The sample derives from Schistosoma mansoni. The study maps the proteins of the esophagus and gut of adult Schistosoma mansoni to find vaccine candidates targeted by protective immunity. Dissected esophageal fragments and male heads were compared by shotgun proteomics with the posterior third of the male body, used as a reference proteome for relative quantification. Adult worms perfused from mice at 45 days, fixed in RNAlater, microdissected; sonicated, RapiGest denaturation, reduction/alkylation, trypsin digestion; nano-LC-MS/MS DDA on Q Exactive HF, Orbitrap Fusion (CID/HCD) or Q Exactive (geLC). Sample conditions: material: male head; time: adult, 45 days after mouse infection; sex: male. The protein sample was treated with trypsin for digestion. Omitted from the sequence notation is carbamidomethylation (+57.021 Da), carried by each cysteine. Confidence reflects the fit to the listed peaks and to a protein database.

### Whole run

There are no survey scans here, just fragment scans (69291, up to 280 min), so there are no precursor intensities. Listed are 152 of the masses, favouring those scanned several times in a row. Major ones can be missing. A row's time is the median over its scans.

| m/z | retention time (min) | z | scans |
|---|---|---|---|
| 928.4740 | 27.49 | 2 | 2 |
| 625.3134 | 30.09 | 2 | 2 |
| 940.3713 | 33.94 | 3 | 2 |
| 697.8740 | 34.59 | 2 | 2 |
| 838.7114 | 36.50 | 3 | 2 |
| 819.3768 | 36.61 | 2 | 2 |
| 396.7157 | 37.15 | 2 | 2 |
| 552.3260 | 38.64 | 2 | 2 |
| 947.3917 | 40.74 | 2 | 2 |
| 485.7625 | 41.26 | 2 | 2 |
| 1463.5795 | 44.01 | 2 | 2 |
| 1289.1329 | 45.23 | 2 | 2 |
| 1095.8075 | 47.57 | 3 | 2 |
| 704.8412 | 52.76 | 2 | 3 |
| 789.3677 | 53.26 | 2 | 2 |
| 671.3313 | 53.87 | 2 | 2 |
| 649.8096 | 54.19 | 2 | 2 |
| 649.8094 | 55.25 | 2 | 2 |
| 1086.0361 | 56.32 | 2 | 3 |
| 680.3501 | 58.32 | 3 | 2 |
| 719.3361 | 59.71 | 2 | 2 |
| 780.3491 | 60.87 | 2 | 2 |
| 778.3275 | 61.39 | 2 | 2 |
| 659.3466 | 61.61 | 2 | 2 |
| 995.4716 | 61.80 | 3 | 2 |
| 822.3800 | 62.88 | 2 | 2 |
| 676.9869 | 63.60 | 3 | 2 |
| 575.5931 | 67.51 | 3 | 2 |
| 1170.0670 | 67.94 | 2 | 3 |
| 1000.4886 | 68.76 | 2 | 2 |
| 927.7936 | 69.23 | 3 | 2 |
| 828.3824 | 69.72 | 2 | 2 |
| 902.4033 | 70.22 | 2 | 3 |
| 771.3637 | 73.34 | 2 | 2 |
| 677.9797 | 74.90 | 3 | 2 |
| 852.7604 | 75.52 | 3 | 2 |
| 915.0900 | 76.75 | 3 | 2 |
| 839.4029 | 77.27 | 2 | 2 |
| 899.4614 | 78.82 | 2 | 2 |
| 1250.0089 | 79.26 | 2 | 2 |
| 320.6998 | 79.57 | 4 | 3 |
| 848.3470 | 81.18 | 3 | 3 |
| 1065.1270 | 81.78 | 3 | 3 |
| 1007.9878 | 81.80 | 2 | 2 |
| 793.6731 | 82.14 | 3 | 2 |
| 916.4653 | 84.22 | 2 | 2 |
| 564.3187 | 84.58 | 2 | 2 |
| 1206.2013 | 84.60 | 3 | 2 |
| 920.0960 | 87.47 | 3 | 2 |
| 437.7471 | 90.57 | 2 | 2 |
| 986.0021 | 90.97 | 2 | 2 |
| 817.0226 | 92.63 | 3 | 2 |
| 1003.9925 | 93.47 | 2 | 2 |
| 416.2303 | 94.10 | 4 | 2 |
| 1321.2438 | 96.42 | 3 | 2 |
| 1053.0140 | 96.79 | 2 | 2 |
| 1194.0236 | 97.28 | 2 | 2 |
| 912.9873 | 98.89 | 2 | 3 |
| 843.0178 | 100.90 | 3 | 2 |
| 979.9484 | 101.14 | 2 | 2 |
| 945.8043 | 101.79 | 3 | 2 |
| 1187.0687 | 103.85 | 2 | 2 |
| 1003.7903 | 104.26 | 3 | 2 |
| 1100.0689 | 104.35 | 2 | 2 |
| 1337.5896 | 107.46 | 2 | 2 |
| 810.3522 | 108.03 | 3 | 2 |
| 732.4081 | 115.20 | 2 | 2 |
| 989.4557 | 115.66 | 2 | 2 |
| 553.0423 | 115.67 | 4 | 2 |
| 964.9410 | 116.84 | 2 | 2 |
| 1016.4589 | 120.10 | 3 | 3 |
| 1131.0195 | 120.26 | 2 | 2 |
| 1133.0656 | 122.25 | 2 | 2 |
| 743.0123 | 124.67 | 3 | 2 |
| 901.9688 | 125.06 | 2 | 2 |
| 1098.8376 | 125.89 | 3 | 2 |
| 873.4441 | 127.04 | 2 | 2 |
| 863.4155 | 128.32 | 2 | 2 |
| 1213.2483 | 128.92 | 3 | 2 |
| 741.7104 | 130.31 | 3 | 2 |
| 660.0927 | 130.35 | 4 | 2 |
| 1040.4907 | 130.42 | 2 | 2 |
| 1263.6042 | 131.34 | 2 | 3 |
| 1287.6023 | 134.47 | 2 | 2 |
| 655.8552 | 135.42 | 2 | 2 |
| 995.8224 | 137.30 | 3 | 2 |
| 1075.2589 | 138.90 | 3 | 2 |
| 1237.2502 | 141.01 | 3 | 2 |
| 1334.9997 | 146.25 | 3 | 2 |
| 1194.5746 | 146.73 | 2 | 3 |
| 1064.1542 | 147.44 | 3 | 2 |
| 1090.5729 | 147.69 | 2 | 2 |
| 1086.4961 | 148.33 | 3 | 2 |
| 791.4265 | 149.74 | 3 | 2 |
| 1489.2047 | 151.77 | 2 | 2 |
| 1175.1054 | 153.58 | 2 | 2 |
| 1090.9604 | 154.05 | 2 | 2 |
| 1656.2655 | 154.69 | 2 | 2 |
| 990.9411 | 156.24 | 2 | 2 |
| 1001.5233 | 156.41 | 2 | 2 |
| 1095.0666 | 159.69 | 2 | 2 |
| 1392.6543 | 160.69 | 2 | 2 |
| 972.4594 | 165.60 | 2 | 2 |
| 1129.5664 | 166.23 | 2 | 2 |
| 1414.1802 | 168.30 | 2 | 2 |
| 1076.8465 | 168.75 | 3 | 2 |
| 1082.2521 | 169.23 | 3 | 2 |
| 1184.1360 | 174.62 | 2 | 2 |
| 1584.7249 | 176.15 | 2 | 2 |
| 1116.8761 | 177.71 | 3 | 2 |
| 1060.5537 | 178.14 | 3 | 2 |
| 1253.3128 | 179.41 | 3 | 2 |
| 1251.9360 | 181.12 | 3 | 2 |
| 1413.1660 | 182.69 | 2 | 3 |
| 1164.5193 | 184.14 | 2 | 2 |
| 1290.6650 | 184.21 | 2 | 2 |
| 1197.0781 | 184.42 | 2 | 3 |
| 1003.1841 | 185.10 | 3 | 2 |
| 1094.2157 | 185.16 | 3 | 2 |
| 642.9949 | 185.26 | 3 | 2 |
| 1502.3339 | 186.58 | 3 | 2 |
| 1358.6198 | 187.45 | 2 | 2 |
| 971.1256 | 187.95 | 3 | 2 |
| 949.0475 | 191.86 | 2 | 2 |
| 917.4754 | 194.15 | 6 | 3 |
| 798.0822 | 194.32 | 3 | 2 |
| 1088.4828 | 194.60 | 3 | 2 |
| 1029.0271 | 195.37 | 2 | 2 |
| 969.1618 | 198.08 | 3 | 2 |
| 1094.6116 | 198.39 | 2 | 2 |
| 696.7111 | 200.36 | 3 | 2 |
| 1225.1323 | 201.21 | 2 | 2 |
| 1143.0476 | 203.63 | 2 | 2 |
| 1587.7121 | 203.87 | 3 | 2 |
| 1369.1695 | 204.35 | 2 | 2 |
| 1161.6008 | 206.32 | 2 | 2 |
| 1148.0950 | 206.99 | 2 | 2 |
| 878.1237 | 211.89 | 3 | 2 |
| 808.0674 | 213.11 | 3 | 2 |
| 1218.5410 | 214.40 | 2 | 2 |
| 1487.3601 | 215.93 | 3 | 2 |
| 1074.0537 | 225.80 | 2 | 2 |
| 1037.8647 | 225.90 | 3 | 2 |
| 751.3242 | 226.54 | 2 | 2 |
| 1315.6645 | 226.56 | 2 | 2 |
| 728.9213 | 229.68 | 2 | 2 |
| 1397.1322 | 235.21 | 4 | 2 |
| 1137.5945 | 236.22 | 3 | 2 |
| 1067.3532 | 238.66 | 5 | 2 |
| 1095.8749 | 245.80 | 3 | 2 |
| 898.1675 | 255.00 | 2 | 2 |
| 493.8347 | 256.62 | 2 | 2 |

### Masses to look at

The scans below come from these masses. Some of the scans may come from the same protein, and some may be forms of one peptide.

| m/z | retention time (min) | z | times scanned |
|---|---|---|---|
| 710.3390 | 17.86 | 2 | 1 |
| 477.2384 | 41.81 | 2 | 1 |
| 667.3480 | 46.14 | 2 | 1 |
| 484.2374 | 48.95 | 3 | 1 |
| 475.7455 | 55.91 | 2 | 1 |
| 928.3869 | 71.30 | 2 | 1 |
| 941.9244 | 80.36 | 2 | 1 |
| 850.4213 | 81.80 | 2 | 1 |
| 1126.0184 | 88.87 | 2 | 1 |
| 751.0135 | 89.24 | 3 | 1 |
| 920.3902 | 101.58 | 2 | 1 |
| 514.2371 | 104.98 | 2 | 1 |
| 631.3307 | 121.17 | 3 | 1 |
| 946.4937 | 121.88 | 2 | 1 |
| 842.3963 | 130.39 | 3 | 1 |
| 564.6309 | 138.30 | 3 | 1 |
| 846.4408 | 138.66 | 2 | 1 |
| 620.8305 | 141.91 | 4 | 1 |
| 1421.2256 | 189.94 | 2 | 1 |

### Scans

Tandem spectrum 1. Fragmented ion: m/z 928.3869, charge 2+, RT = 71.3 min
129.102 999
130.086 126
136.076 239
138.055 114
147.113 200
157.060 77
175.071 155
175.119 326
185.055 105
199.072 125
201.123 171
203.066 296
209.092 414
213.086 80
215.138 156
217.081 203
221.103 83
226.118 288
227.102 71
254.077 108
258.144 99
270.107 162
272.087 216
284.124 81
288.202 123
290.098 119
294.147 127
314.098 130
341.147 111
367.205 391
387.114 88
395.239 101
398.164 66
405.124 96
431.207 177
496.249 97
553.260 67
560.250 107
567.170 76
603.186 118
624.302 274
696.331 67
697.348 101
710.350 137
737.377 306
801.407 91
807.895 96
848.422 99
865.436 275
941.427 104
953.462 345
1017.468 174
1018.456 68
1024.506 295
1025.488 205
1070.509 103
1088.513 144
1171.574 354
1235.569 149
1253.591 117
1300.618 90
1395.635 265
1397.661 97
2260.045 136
Ions assigned: 129.102 y1-18; 1171.574 y10-64; 953.462 y8-64; 203.066 b2; 1024.506 y9-64; 272.087 b3-18; 147.113 y1; 431.207 y3; 1017.468 y8; 175.071 a2; 1235.569 y10; 1088.513 y9; 294.147 y2; 130.086 y1-17; 290.098 b3; 603.186 b6-18; 560.250 y4; 185.055 b2-18; 496.249 y4-64; 405.124 b4; 1300.618 y11-64; 387.114 b4-18
Peptide matches:
  DSSDSEFASEIQEHM[+15.9949]K (high)
From: UMP/CMP kinase (A0A5K4F8D5)

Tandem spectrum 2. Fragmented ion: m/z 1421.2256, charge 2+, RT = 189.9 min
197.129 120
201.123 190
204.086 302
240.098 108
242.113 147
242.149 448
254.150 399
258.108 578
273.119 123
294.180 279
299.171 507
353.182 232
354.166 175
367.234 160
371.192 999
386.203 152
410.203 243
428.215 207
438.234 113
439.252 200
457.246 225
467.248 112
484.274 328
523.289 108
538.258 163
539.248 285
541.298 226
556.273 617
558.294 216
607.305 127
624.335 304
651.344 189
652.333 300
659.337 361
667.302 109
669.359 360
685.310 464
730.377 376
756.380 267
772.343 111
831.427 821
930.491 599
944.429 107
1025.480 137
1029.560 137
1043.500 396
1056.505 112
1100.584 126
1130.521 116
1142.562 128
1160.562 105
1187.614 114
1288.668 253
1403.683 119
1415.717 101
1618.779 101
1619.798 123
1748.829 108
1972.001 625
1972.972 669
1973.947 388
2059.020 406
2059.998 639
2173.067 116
Ions assigned: 371.192 internal IQE; 831.427 y7; 1972.972 y19; 2059.998 y20; 556.273 b5; 930.491 y8; 258.108 internal QE; 299.171 b3; 242.149 internal QI; 730.377 y6; 659.337 y5; 669.359 b6; 484.274 internal IQEL; 652.333 b6-17; 539.248 b5-17; 294.180 y2; 1288.668 y12; 410.203 b4-17; 353.182 internal IQE-18; 457.246 y3; 558.294 y4; 201.123 internal IS; 651.344 b6-18; 538.258 b5-18; 242.113 internal SPG; 1029.560 y9; 1100.584 y10; 1403.683 y13; 2173.067 y21; 1187.614 y11; 240.098 internal QE-18; 1618.779 y15
Peptide matches:
  GQIQELISPGSLTNDTSAVVTATTYFK (high)
From: Serpin, putative (A0A3Q0KGR1)

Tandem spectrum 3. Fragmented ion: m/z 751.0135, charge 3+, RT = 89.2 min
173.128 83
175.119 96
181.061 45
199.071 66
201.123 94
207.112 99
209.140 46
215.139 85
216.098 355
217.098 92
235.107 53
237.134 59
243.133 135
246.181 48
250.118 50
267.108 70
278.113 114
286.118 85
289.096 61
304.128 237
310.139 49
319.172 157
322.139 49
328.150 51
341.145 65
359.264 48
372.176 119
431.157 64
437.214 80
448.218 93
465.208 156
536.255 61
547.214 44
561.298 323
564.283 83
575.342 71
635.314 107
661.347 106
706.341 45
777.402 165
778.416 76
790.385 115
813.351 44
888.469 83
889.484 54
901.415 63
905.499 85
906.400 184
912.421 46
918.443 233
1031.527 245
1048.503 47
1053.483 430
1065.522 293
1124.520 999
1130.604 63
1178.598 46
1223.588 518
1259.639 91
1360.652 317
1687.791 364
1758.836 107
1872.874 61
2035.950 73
Ions assigned: 1124.520 y10; 1223.588 y11; 1053.483 y9; 1687.791 y15; 216.098 b2; 561.298 y5; 1360.652 y12; 319.172 y3; 465.208 internal PTEH; 243.133 internal IE; 278.113 internal NY; 635.314 internal PTEHVA; 1758.836 y16; 175.119 y1; 448.218 y4; 215.139 internal IE-28; 437.214 internal EHVA; 2035.950 y18; 267.108 internal EH; 199.071 b2-17; 1872.874 y17; 237.134 internal HV; 328.150 internal PTE; 250.118 internal NY-28; 310.139 internal PTE-18; 209.140 internal HV-28; 547.214 b5-17
Peptide matches:
  TNYNAPTEHVAFETDIEGSR (high)
From: Serpin, putative (A0A3Q0KGR1)

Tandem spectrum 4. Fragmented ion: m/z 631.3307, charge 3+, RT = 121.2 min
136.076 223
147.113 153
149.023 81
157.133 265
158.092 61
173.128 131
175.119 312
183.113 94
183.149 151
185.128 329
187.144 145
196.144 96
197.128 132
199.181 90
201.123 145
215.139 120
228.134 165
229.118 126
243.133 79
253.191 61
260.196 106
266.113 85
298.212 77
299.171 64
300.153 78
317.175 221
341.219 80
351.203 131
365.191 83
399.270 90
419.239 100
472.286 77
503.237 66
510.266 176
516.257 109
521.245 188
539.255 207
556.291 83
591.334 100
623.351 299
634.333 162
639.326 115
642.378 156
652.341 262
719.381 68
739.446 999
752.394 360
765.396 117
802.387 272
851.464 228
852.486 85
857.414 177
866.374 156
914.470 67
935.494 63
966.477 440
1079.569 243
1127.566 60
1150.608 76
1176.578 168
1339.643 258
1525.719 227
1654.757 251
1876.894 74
Ions assigned: 652.341 b7; 539.255 b6; 521.245 b6-18; 634.333 b7-18; 147.113 y1; 260.196 y2; 591.334 y5; 365.191 b4; 935.494 y8-18; 1127.566 y10
Peptide matches:
  HGGISSILSSSFQTTELK (fairly high)
From: a variant or close relative of Serpin, putative (A0A3Q0KGR1)

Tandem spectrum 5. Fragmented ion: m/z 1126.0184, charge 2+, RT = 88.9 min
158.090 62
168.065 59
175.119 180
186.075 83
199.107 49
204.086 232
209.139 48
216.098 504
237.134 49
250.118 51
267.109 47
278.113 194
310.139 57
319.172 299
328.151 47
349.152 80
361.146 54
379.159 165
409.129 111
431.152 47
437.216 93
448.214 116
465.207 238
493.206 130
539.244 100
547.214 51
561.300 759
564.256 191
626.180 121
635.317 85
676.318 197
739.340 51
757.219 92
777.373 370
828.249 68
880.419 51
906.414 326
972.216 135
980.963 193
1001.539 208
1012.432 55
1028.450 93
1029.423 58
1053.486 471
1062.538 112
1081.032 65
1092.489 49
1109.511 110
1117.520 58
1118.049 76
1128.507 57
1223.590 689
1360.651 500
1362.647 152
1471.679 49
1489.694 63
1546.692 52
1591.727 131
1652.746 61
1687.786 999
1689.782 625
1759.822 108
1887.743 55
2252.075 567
Same neutral mass as scan 3, in a different charge state and at about the same time. Shared peaks include scan 3's y1, y3, y4, y5, y9, y11, y12 and y15.
Ions assigned: 1687.786 y15; 561.300 y5; 1223.590 y11; 216.098 b2; 1360.651 y12; 1053.486 y9; 777.373 y7; 906.414 y8; 319.172 y3; 465.207 a4; 676.318 y6; 278.113 internal NY; 564.256 b10(2+); 175.119 y1; 379.159 b3; 493.206 b4; 448.214 y4; 1109.511 b10-18; 437.216 internal EHVA; 1028.450 b9; 635.317 internal PTEHVA; 349.152 internal YNA; 1489.694 y13; 158.090 y1-17; 310.139 internal PTE-18; 361.146 b3-18; 250.118 internal NY-28; 547.214 b5-17; 237.134 internal HV; 1471.679 y13-18; 199.107 internal PT; 209.139 internal HV-28; 328.151 internal PTE; 267.109 internal EH
Peptide matches:
  TNYNAPTEHVAFETDIEGSR (high)
From: Serpin, putative (A0A3Q0KGR1)

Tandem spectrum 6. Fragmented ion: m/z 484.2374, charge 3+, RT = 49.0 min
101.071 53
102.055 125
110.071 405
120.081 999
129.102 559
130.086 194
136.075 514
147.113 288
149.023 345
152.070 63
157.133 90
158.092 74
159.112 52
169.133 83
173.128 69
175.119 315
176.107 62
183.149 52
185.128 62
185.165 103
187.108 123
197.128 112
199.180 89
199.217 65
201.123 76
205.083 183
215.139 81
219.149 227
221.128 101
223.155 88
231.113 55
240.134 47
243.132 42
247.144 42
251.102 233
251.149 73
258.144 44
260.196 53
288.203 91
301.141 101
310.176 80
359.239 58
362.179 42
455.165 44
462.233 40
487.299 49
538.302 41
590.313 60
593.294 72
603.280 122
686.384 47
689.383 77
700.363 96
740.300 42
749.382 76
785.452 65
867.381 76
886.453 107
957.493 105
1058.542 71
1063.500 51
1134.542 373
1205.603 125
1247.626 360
Ions assigned: nothing assigned
Peptide matches: no confident match
A peptide near this m/z would explain some peaks: FVFTAHRPGEYK, charge 3, m/z 484.58; its peaks: 147.113 y1; 247.144 b2; 310.176 y2; 593.294 y5; 886.453 y7; 957.493 y8; 1058.542 y9; 1205.603 y10

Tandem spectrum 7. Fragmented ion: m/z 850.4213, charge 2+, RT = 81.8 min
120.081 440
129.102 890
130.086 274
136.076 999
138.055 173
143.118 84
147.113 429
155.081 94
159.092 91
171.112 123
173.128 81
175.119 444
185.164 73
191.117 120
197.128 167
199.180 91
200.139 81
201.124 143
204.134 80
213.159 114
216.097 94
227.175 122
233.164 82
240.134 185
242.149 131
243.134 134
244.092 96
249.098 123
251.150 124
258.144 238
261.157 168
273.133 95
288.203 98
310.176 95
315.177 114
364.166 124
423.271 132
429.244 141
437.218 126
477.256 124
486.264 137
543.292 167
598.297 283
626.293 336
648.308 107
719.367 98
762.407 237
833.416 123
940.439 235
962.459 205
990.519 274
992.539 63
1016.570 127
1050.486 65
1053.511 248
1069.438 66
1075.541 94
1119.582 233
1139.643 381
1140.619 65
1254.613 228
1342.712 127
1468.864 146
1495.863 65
Ions assigned: 129.102 y1-18; 120.081 immonium F; 147.113 y1; 130.086 y1-17; 258.144 y3-17; 543.292 y7; 429.244 y5; 486.264 y6; 204.134 y2
Peptide matches:
  M[+15.9949]KFNTCFVLGGPGAGK (fairly high)
From: UMP/CMP kinase (A0A5K4F8D5)

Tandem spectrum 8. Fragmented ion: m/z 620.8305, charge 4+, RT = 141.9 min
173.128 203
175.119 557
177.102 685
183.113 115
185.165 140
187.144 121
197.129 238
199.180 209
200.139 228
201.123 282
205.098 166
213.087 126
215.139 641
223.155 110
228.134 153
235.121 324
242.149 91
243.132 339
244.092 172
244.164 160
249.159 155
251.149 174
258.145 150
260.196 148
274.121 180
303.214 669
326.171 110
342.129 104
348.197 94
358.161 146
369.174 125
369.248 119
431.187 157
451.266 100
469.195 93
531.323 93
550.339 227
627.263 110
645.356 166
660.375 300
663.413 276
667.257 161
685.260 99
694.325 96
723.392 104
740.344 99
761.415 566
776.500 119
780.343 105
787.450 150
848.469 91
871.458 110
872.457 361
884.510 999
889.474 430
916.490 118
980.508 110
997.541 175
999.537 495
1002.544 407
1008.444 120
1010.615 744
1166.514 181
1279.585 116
Ions assigned: nothing assigned
Peptide matches: no peptide assigned

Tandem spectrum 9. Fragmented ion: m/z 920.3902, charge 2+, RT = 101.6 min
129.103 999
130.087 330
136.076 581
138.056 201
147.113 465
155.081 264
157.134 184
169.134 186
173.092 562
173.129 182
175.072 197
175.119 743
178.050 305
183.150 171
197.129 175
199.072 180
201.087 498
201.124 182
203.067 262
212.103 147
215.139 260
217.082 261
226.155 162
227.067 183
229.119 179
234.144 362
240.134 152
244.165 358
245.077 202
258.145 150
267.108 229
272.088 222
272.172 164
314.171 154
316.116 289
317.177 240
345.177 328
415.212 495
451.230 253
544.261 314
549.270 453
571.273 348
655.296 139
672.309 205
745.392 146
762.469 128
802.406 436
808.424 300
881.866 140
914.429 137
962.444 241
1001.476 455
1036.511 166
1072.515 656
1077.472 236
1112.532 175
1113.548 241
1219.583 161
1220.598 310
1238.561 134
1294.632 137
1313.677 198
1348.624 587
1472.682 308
Compared with scan 1, this peptide measures about 15.99 Da lighter. Shared peaks include scan 1's b2 and y1. Moved by the same mass: that scan's y3 to 415.212, y4 to 544.261, y8 to 1001.476, y9 to 1072.515, y10 to 1219.583.
Ions assigned: 129.103 y1-18; 1072.515 y9; 1348.624 y11; 415.212 y3; 147.113 y1; 1001.476 y8; 130.087 y1-17; 544.261 y4; 203.067 b2; 272.088 b3-18; 672.309 y5; 175.072 a2; 1219.583 y10; 655.296 y5-17; 914.429 y7
Peptide matches:
  DSSDSEFASEIQEHMK (high)
From: UMP/CMP kinase (A0A5K4F8D5)

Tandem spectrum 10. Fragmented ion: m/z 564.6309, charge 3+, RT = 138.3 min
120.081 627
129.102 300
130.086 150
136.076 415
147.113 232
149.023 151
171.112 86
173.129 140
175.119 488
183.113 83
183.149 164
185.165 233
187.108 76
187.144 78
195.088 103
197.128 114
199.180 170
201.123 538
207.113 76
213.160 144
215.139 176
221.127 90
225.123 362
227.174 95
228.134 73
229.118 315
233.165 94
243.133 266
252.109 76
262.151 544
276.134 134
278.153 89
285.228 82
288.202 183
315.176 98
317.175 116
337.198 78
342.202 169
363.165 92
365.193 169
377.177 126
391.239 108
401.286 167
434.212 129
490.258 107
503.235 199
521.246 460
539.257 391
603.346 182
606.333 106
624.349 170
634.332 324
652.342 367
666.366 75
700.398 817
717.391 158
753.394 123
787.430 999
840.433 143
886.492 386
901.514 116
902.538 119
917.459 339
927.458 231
Ions assigned: 120.081 immonium F; 521.246 b6-18; 539.257 b6; 652.342 b7; 634.332 b7-18; 129.102 y1-18; 147.113 y1; 927.458 y8; 624.349 a7; 365.193 b4; 130.086 y1-17; 840.433 y7; 434.212 b5-18; 753.394 y6; 391.239 y3; 195.088 b2; 363.165 internal SFQ; 278.153 y2; 337.198 a4; 252.109 b3; 666.366 y5; 228.134 internal GGI
Peptide matches:
  HGGISSILSSSFQIMK (high)
From: Serpin, putative (A0A3Q0KGR1)

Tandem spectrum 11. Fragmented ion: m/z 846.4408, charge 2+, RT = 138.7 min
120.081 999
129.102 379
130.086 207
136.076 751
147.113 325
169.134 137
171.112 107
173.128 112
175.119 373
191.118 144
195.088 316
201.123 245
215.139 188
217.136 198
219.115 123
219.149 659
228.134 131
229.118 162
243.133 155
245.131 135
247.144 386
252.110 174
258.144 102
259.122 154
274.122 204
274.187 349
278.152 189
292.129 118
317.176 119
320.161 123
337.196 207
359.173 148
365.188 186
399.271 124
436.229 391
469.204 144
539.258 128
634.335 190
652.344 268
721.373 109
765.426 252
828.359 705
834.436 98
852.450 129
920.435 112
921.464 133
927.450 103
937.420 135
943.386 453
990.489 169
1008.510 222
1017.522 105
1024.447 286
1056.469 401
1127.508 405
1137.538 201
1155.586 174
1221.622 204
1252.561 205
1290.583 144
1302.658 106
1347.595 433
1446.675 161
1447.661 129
Same neutral mass as scan 10, in a different charge state and at about the same time. Recurring here: that scan's b2, b3, b4, b6, b7, y1, y2 and y8.
Ions assigned: 120.081 immonium F; 129.102 y1-18; 147.113 y1; 195.088 b2; 652.344 b7; 765.426 b8; 1008.510 b11-18; 130.086 y1-17; 337.196 a4; 634.335 b7-18; 278.152 y2; 365.188 b4; 1155.586 b12-18; 252.110 b3; 921.464 b10-18; 228.134 internal GGI; 852.450 b9; 539.258 b6; 927.450 y8; 258.144 internal GIS; 834.436 b9-18
Peptide matches:
  HGGISSILSSSFQIMK (high)
From: Serpin, putative (A0A3Q0KGR1)
Likely also present: GLTGLDLSSCTEWVR, charge 2, m/z 847.41; its peaks: 171.112 b2; 175.119 y1; 274.187 y2; 937.420 y7; 1024.447 y8; 1137.538 y9; 1252.561 y10

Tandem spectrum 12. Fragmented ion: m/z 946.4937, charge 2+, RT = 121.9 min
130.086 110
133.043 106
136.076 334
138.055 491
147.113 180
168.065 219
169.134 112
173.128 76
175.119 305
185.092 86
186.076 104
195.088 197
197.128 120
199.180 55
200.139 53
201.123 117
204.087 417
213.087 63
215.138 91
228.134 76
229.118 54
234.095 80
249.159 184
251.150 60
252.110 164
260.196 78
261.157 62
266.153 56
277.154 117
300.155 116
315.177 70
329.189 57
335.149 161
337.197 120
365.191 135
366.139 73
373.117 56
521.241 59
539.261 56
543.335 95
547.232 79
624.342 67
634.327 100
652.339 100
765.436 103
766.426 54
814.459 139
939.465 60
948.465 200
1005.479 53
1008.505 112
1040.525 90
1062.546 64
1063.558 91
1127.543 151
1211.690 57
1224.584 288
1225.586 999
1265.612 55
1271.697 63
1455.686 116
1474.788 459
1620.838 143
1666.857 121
Same neutral mass as scan 4, in a different charge state. Shared peaks include that scan's b4, b6, b7, y1, y2 and y10.
Ions assigned: 195.088 b2; 147.113 y1; 252.110 b3; 1127.543 y10; 365.191 b4; 337.197 a4; 1008.505 b11-18; 130.086 y1-17; 765.436 b8; 634.327 b7-18; 652.339 b7; 1040.525 y9; 234.095 b3-18; 260.196 y2; 624.342 a7; 521.241 b6-18; 539.261 b6
Peptide matches:
  HGGISSILSSSFQTTELK (high)
From: a variant or close relative of Serpin, putative (A0A3Q0KGR1)

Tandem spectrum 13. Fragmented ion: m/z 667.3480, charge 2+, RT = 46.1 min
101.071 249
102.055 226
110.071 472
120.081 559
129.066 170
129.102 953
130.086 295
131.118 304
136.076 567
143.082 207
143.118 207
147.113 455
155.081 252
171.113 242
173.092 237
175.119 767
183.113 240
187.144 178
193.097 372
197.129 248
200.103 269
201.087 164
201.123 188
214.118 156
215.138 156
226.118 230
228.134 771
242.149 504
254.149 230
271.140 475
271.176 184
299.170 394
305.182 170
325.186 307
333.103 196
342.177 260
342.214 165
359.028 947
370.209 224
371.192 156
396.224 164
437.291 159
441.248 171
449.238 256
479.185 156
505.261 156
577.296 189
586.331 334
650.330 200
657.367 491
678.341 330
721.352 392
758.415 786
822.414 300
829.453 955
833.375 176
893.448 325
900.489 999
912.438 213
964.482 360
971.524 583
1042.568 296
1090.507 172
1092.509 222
Ions assigned: 900.489 y9-64; 829.453 y8-64; 758.415 y7-64; 228.134 b3; 175.119 y1; 971.524 y10-64; 657.367 y6-64; 299.170 b4; 964.482 y9; 586.331 y5-64; 893.448 y8; 822.414 y7; 1042.568 y11-64; 101.071 a2; 370.209 b5; 650.330 y5; 271.176 a4; 441.248 b6; 129.066 b2; 342.214 a5
Peptide matches:
  GAVAAAATATQM[+15.9949]VR (high)
From: Serpin, putative (A0A3Q0KGR1)

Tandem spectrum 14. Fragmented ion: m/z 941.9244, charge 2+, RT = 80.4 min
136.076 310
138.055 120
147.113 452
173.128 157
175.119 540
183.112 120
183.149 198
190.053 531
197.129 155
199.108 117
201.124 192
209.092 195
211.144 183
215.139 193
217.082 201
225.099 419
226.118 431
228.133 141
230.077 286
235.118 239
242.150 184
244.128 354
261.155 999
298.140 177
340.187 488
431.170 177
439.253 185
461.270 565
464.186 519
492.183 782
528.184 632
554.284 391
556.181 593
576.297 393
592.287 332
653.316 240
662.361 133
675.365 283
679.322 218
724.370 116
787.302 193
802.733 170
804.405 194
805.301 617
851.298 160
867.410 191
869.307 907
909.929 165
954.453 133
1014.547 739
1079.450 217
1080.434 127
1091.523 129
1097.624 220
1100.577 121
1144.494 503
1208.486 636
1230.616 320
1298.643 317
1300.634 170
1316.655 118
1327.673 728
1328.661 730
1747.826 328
Ions assigned: 261.155 y2; 869.307 b7; 492.183 b4-64; 1014.547 y9; 1327.673 y12; 1208.486 b10; 528.184 a4; 556.181 b4; 461.270 y4; 190.053 b1; 464.186 internal NDHP; 1144.494 b10-64; 340.187 internal EPL; 147.113 y1; 576.297 y5; 554.284 internal PLEVD; 244.128 y2-17; 1230.616 y11; 675.365 y6; 653.316 internal PSEPLE; 1079.450 b9; 804.405 y7; 439.253 internal PLEV; 909.929 precursor-64(2+); 851.298 b7-18
Peptide matches:
  [+42.0106]-M[+15.9949]NDHPSEPLEVDSLNK (high)
From: Small integral membrane protein 15 (G4VAZ8)

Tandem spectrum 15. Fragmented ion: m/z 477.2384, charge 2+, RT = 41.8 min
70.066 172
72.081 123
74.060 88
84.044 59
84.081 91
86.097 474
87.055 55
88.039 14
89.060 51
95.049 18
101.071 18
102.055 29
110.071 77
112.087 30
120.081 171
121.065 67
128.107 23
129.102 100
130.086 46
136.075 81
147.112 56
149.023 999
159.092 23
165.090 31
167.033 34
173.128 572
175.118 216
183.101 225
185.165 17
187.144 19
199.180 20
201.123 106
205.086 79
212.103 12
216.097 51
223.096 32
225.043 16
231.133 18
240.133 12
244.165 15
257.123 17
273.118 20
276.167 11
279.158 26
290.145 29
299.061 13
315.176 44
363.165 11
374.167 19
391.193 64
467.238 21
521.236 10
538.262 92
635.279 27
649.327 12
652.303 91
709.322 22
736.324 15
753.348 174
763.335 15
Ions assigned: 173.128 a2; 86.097 immonium L/I; 175.118 y1; 753.348 y6; 120.081 immonium F; 201.123 b2; 538.262 y4; 652.303 y5; 74.060 immonium T; 391.193 y3; 87.055 immonium N; 216.097 internal TN; 112.087 immonium R-17; 290.145 y2; 635.279 y5-17; 273.118 y2-17; 374.167 y3-17; 736.324 y6-17; 88.039 immonium D; 363.165 internal TNF; 521.236 y4-17
Peptide matches:
  SLTNFTDR (high)
From: Serpin, putative (A0A3Q0KGR1)

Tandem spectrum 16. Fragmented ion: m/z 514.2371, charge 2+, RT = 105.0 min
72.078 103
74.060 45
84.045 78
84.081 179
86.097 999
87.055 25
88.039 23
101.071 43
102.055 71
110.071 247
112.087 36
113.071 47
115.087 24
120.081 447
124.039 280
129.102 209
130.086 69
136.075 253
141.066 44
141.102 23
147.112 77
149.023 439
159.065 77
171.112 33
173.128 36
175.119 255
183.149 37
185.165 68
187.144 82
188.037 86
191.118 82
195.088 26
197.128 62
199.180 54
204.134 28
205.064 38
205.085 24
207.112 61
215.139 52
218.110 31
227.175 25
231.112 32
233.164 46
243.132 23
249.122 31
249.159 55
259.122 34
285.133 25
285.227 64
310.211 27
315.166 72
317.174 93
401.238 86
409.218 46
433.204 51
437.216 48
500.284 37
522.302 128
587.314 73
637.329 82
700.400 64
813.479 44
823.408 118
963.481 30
Ions assigned: 86.097 immonium L/I; 120.081 immonium F; 175.119 y1; 522.302 y4; 823.408 y6; 637.329 y5; 409.218 y3; 141.066 b2-64; 205.064 b2; 112.087 immonium R-17; 88.039 immonium D
Peptide matches:
  GM[+15.9949]WDLSFR (high)
From: Serpin, putative (A0A3Q0KGR1)

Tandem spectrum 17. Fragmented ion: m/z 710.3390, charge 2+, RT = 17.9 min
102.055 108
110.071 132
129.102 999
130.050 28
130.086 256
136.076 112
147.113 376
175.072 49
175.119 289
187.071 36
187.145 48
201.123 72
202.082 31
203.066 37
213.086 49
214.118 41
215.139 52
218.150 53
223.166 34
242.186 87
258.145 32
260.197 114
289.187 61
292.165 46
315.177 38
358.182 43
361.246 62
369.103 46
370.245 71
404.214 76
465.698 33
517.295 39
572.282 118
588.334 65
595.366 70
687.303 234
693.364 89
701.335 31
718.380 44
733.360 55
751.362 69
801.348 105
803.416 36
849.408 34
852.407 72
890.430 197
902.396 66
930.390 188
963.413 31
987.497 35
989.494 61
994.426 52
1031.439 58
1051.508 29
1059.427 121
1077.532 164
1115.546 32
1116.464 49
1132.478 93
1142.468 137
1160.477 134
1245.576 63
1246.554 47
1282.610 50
Ions assigned: 129.102 y1-18; 147.113 y1; 130.086 y1-17; 687.303 b6; 930.390 b8; 1142.468 b10-18; 1160.477 b10; 1059.427 b9; 572.282 b5; 260.197 y2; 102.055 immonium E; 801.348 b7; 1132.478 a10; 902.396 a8; 361.246 y3; 1031.439 a9; 358.182 b3; 465.698 b8(2+); 701.335 precursor-18(2+); 963.413 y8; 202.082 b2
Peptide matches:
  SNRVDDNEETLK (high)
From: UMP/CMP kinase (A0A5K4F8D5)
Likely also present: LKQTM[+15.9949]SQAIDAAK, charge 2, m/z 710.87; its peaks: 218.150 y2; 242.186 b2; 289.187 y3; 370.245 b3; 404.214 y4; 517.295 y5; 588.334 y6; 1051.508 y10

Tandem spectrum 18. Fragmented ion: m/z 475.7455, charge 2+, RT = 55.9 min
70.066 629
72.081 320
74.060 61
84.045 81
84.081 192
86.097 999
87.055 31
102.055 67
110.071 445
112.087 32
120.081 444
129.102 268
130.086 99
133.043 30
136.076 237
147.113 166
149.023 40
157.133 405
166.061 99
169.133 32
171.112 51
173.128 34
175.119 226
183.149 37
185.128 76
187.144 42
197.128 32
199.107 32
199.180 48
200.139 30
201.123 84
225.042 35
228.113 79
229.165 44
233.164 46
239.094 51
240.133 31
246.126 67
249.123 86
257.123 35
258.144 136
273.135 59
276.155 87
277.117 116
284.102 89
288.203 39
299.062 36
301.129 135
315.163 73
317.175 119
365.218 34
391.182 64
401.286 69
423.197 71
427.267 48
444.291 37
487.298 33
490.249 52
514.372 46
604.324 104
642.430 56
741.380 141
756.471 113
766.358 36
Ions assigned: 86.097 immonium L/I; 120.081 immonium F; 157.133 a2; 72.081 immonium V; 129.102 y1-18; 84.081 immonium K-17; 147.113 y1; 258.144 y2-18; 130.086 y1-17; 276.155 y2; 84.045 immonium E-18; 185.128 b2; 102.055 immonium E; 391.182 y3; 490.249 y4; 766.358 y6
Peptide matches:
  AIFEVDEK (high)
From: a variant or close relative of Serpin, putative (A0A3Q0KGR1)

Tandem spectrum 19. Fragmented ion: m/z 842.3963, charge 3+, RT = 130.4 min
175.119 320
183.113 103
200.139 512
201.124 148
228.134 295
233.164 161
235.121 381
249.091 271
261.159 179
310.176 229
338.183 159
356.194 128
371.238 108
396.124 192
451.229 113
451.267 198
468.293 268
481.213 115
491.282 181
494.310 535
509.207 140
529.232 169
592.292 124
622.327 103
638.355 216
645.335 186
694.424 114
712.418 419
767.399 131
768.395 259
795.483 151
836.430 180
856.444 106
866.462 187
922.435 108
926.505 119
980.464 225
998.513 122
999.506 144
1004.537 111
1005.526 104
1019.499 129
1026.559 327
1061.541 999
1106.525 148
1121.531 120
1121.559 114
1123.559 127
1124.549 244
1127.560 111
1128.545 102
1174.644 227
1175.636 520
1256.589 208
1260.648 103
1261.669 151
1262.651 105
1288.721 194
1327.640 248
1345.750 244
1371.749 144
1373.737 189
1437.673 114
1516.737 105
Ions assigned: 494.310 y4; 795.483 y7; 926.505 y8; 694.424 y6
Peptide matches:
  MSVELM[+15.9949]HNESYFNMTSLPHLK via the M+1 peak (very low)
  M[+15.9949]SVELMHNESYFNMTSLPHLK via the M+1 peak (very low)
From: Serpin, putative (A0A3Q0KGR1), if the peptide is right

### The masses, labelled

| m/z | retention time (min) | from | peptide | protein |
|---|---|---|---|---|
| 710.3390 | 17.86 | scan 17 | SNRVDDNEETLK | UMP/CMP kinase (A0A5K4F8D5) |
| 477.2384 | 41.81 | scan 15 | SLTNFTDR | Serpin, putative (A0A3Q0KGR1) |
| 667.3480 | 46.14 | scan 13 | GAVAAAATATQM[+15.9949]VR | Serpin, putative (A0A3Q0KGR1) |
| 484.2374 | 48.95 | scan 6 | unknown | - |
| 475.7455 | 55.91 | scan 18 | AIFEVDEK | a variant or close relative of Serpin, putative (A0A3Q0KGR1) |
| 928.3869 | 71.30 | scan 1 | DSSDSEFASEIQEHM[+15.9949]K | UMP/CMP kinase (A0A5K4F8D5) |
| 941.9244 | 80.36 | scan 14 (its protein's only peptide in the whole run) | [+42.0106]-M[+15.9949]NDHPSEPLEVDSLNK | Small integral membrane protein 15 (G4VAZ8) (rests on one peptide) |
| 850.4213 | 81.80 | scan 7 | M[+15.9949]KFNTCFVLGGPGAGK | UMP/CMP kinase (A0A5K4F8D5) |
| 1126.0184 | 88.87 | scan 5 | TNYNAPTEHVAFETDIEGSR | Serpin, putative (A0A3Q0KGR1) |
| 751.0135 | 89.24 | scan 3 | TNYNAPTEHVAFETDIEGSR | Serpin, putative (A0A3Q0KGR1) |
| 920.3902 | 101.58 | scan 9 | DSSDSEFASEIQEHMK | UMP/CMP kinase (A0A5K4F8D5) |
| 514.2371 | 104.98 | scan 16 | GM[+15.9949]WDLSFR | Serpin, putative (A0A3Q0KGR1) |
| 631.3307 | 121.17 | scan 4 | HGGISSILSSSFQTTELK | a variant or close relative of Serpin, putative (A0A3Q0KGR1) |
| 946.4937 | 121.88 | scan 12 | HGGISSILSSSFQTTELK | a variant or close relative of Serpin, putative (A0A3Q0KGR1) |
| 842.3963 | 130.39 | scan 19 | MSVELM[+15.9949]HNESYFNMTSLPHLK via the M+1 peak (only a guess) | Serpin, putative (A0A3Q0KGR1), if the peptide is right |
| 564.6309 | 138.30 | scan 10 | HGGISSILSSSFQIMK | Serpin, putative (A0A3Q0KGR1) |
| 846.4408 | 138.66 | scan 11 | HGGISSILSSSFQIMK | Serpin, putative (A0A3Q0KGR1) |
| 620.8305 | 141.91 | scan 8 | unknown | - |
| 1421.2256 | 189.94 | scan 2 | GQIQELISPGSLTNDTSAVVTATTYFK | Serpin, putative (A0A3Q0KGR1) |

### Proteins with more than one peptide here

- Scans 1, 7, 9 and 17: 3 peptides of UMP/CMP kinase (A0A5K4F8D5). These scans cover residues 1-16, 43-58 and 135-146 of its 198 residues.
- Scans 2, 3, 4, 5, 10, 11, 12, 13, 15, 16 and 18: 8 peptides of Serpin, putative (A0A3Q0KGR1) or of its close relatives. Scan 19 may belong here too.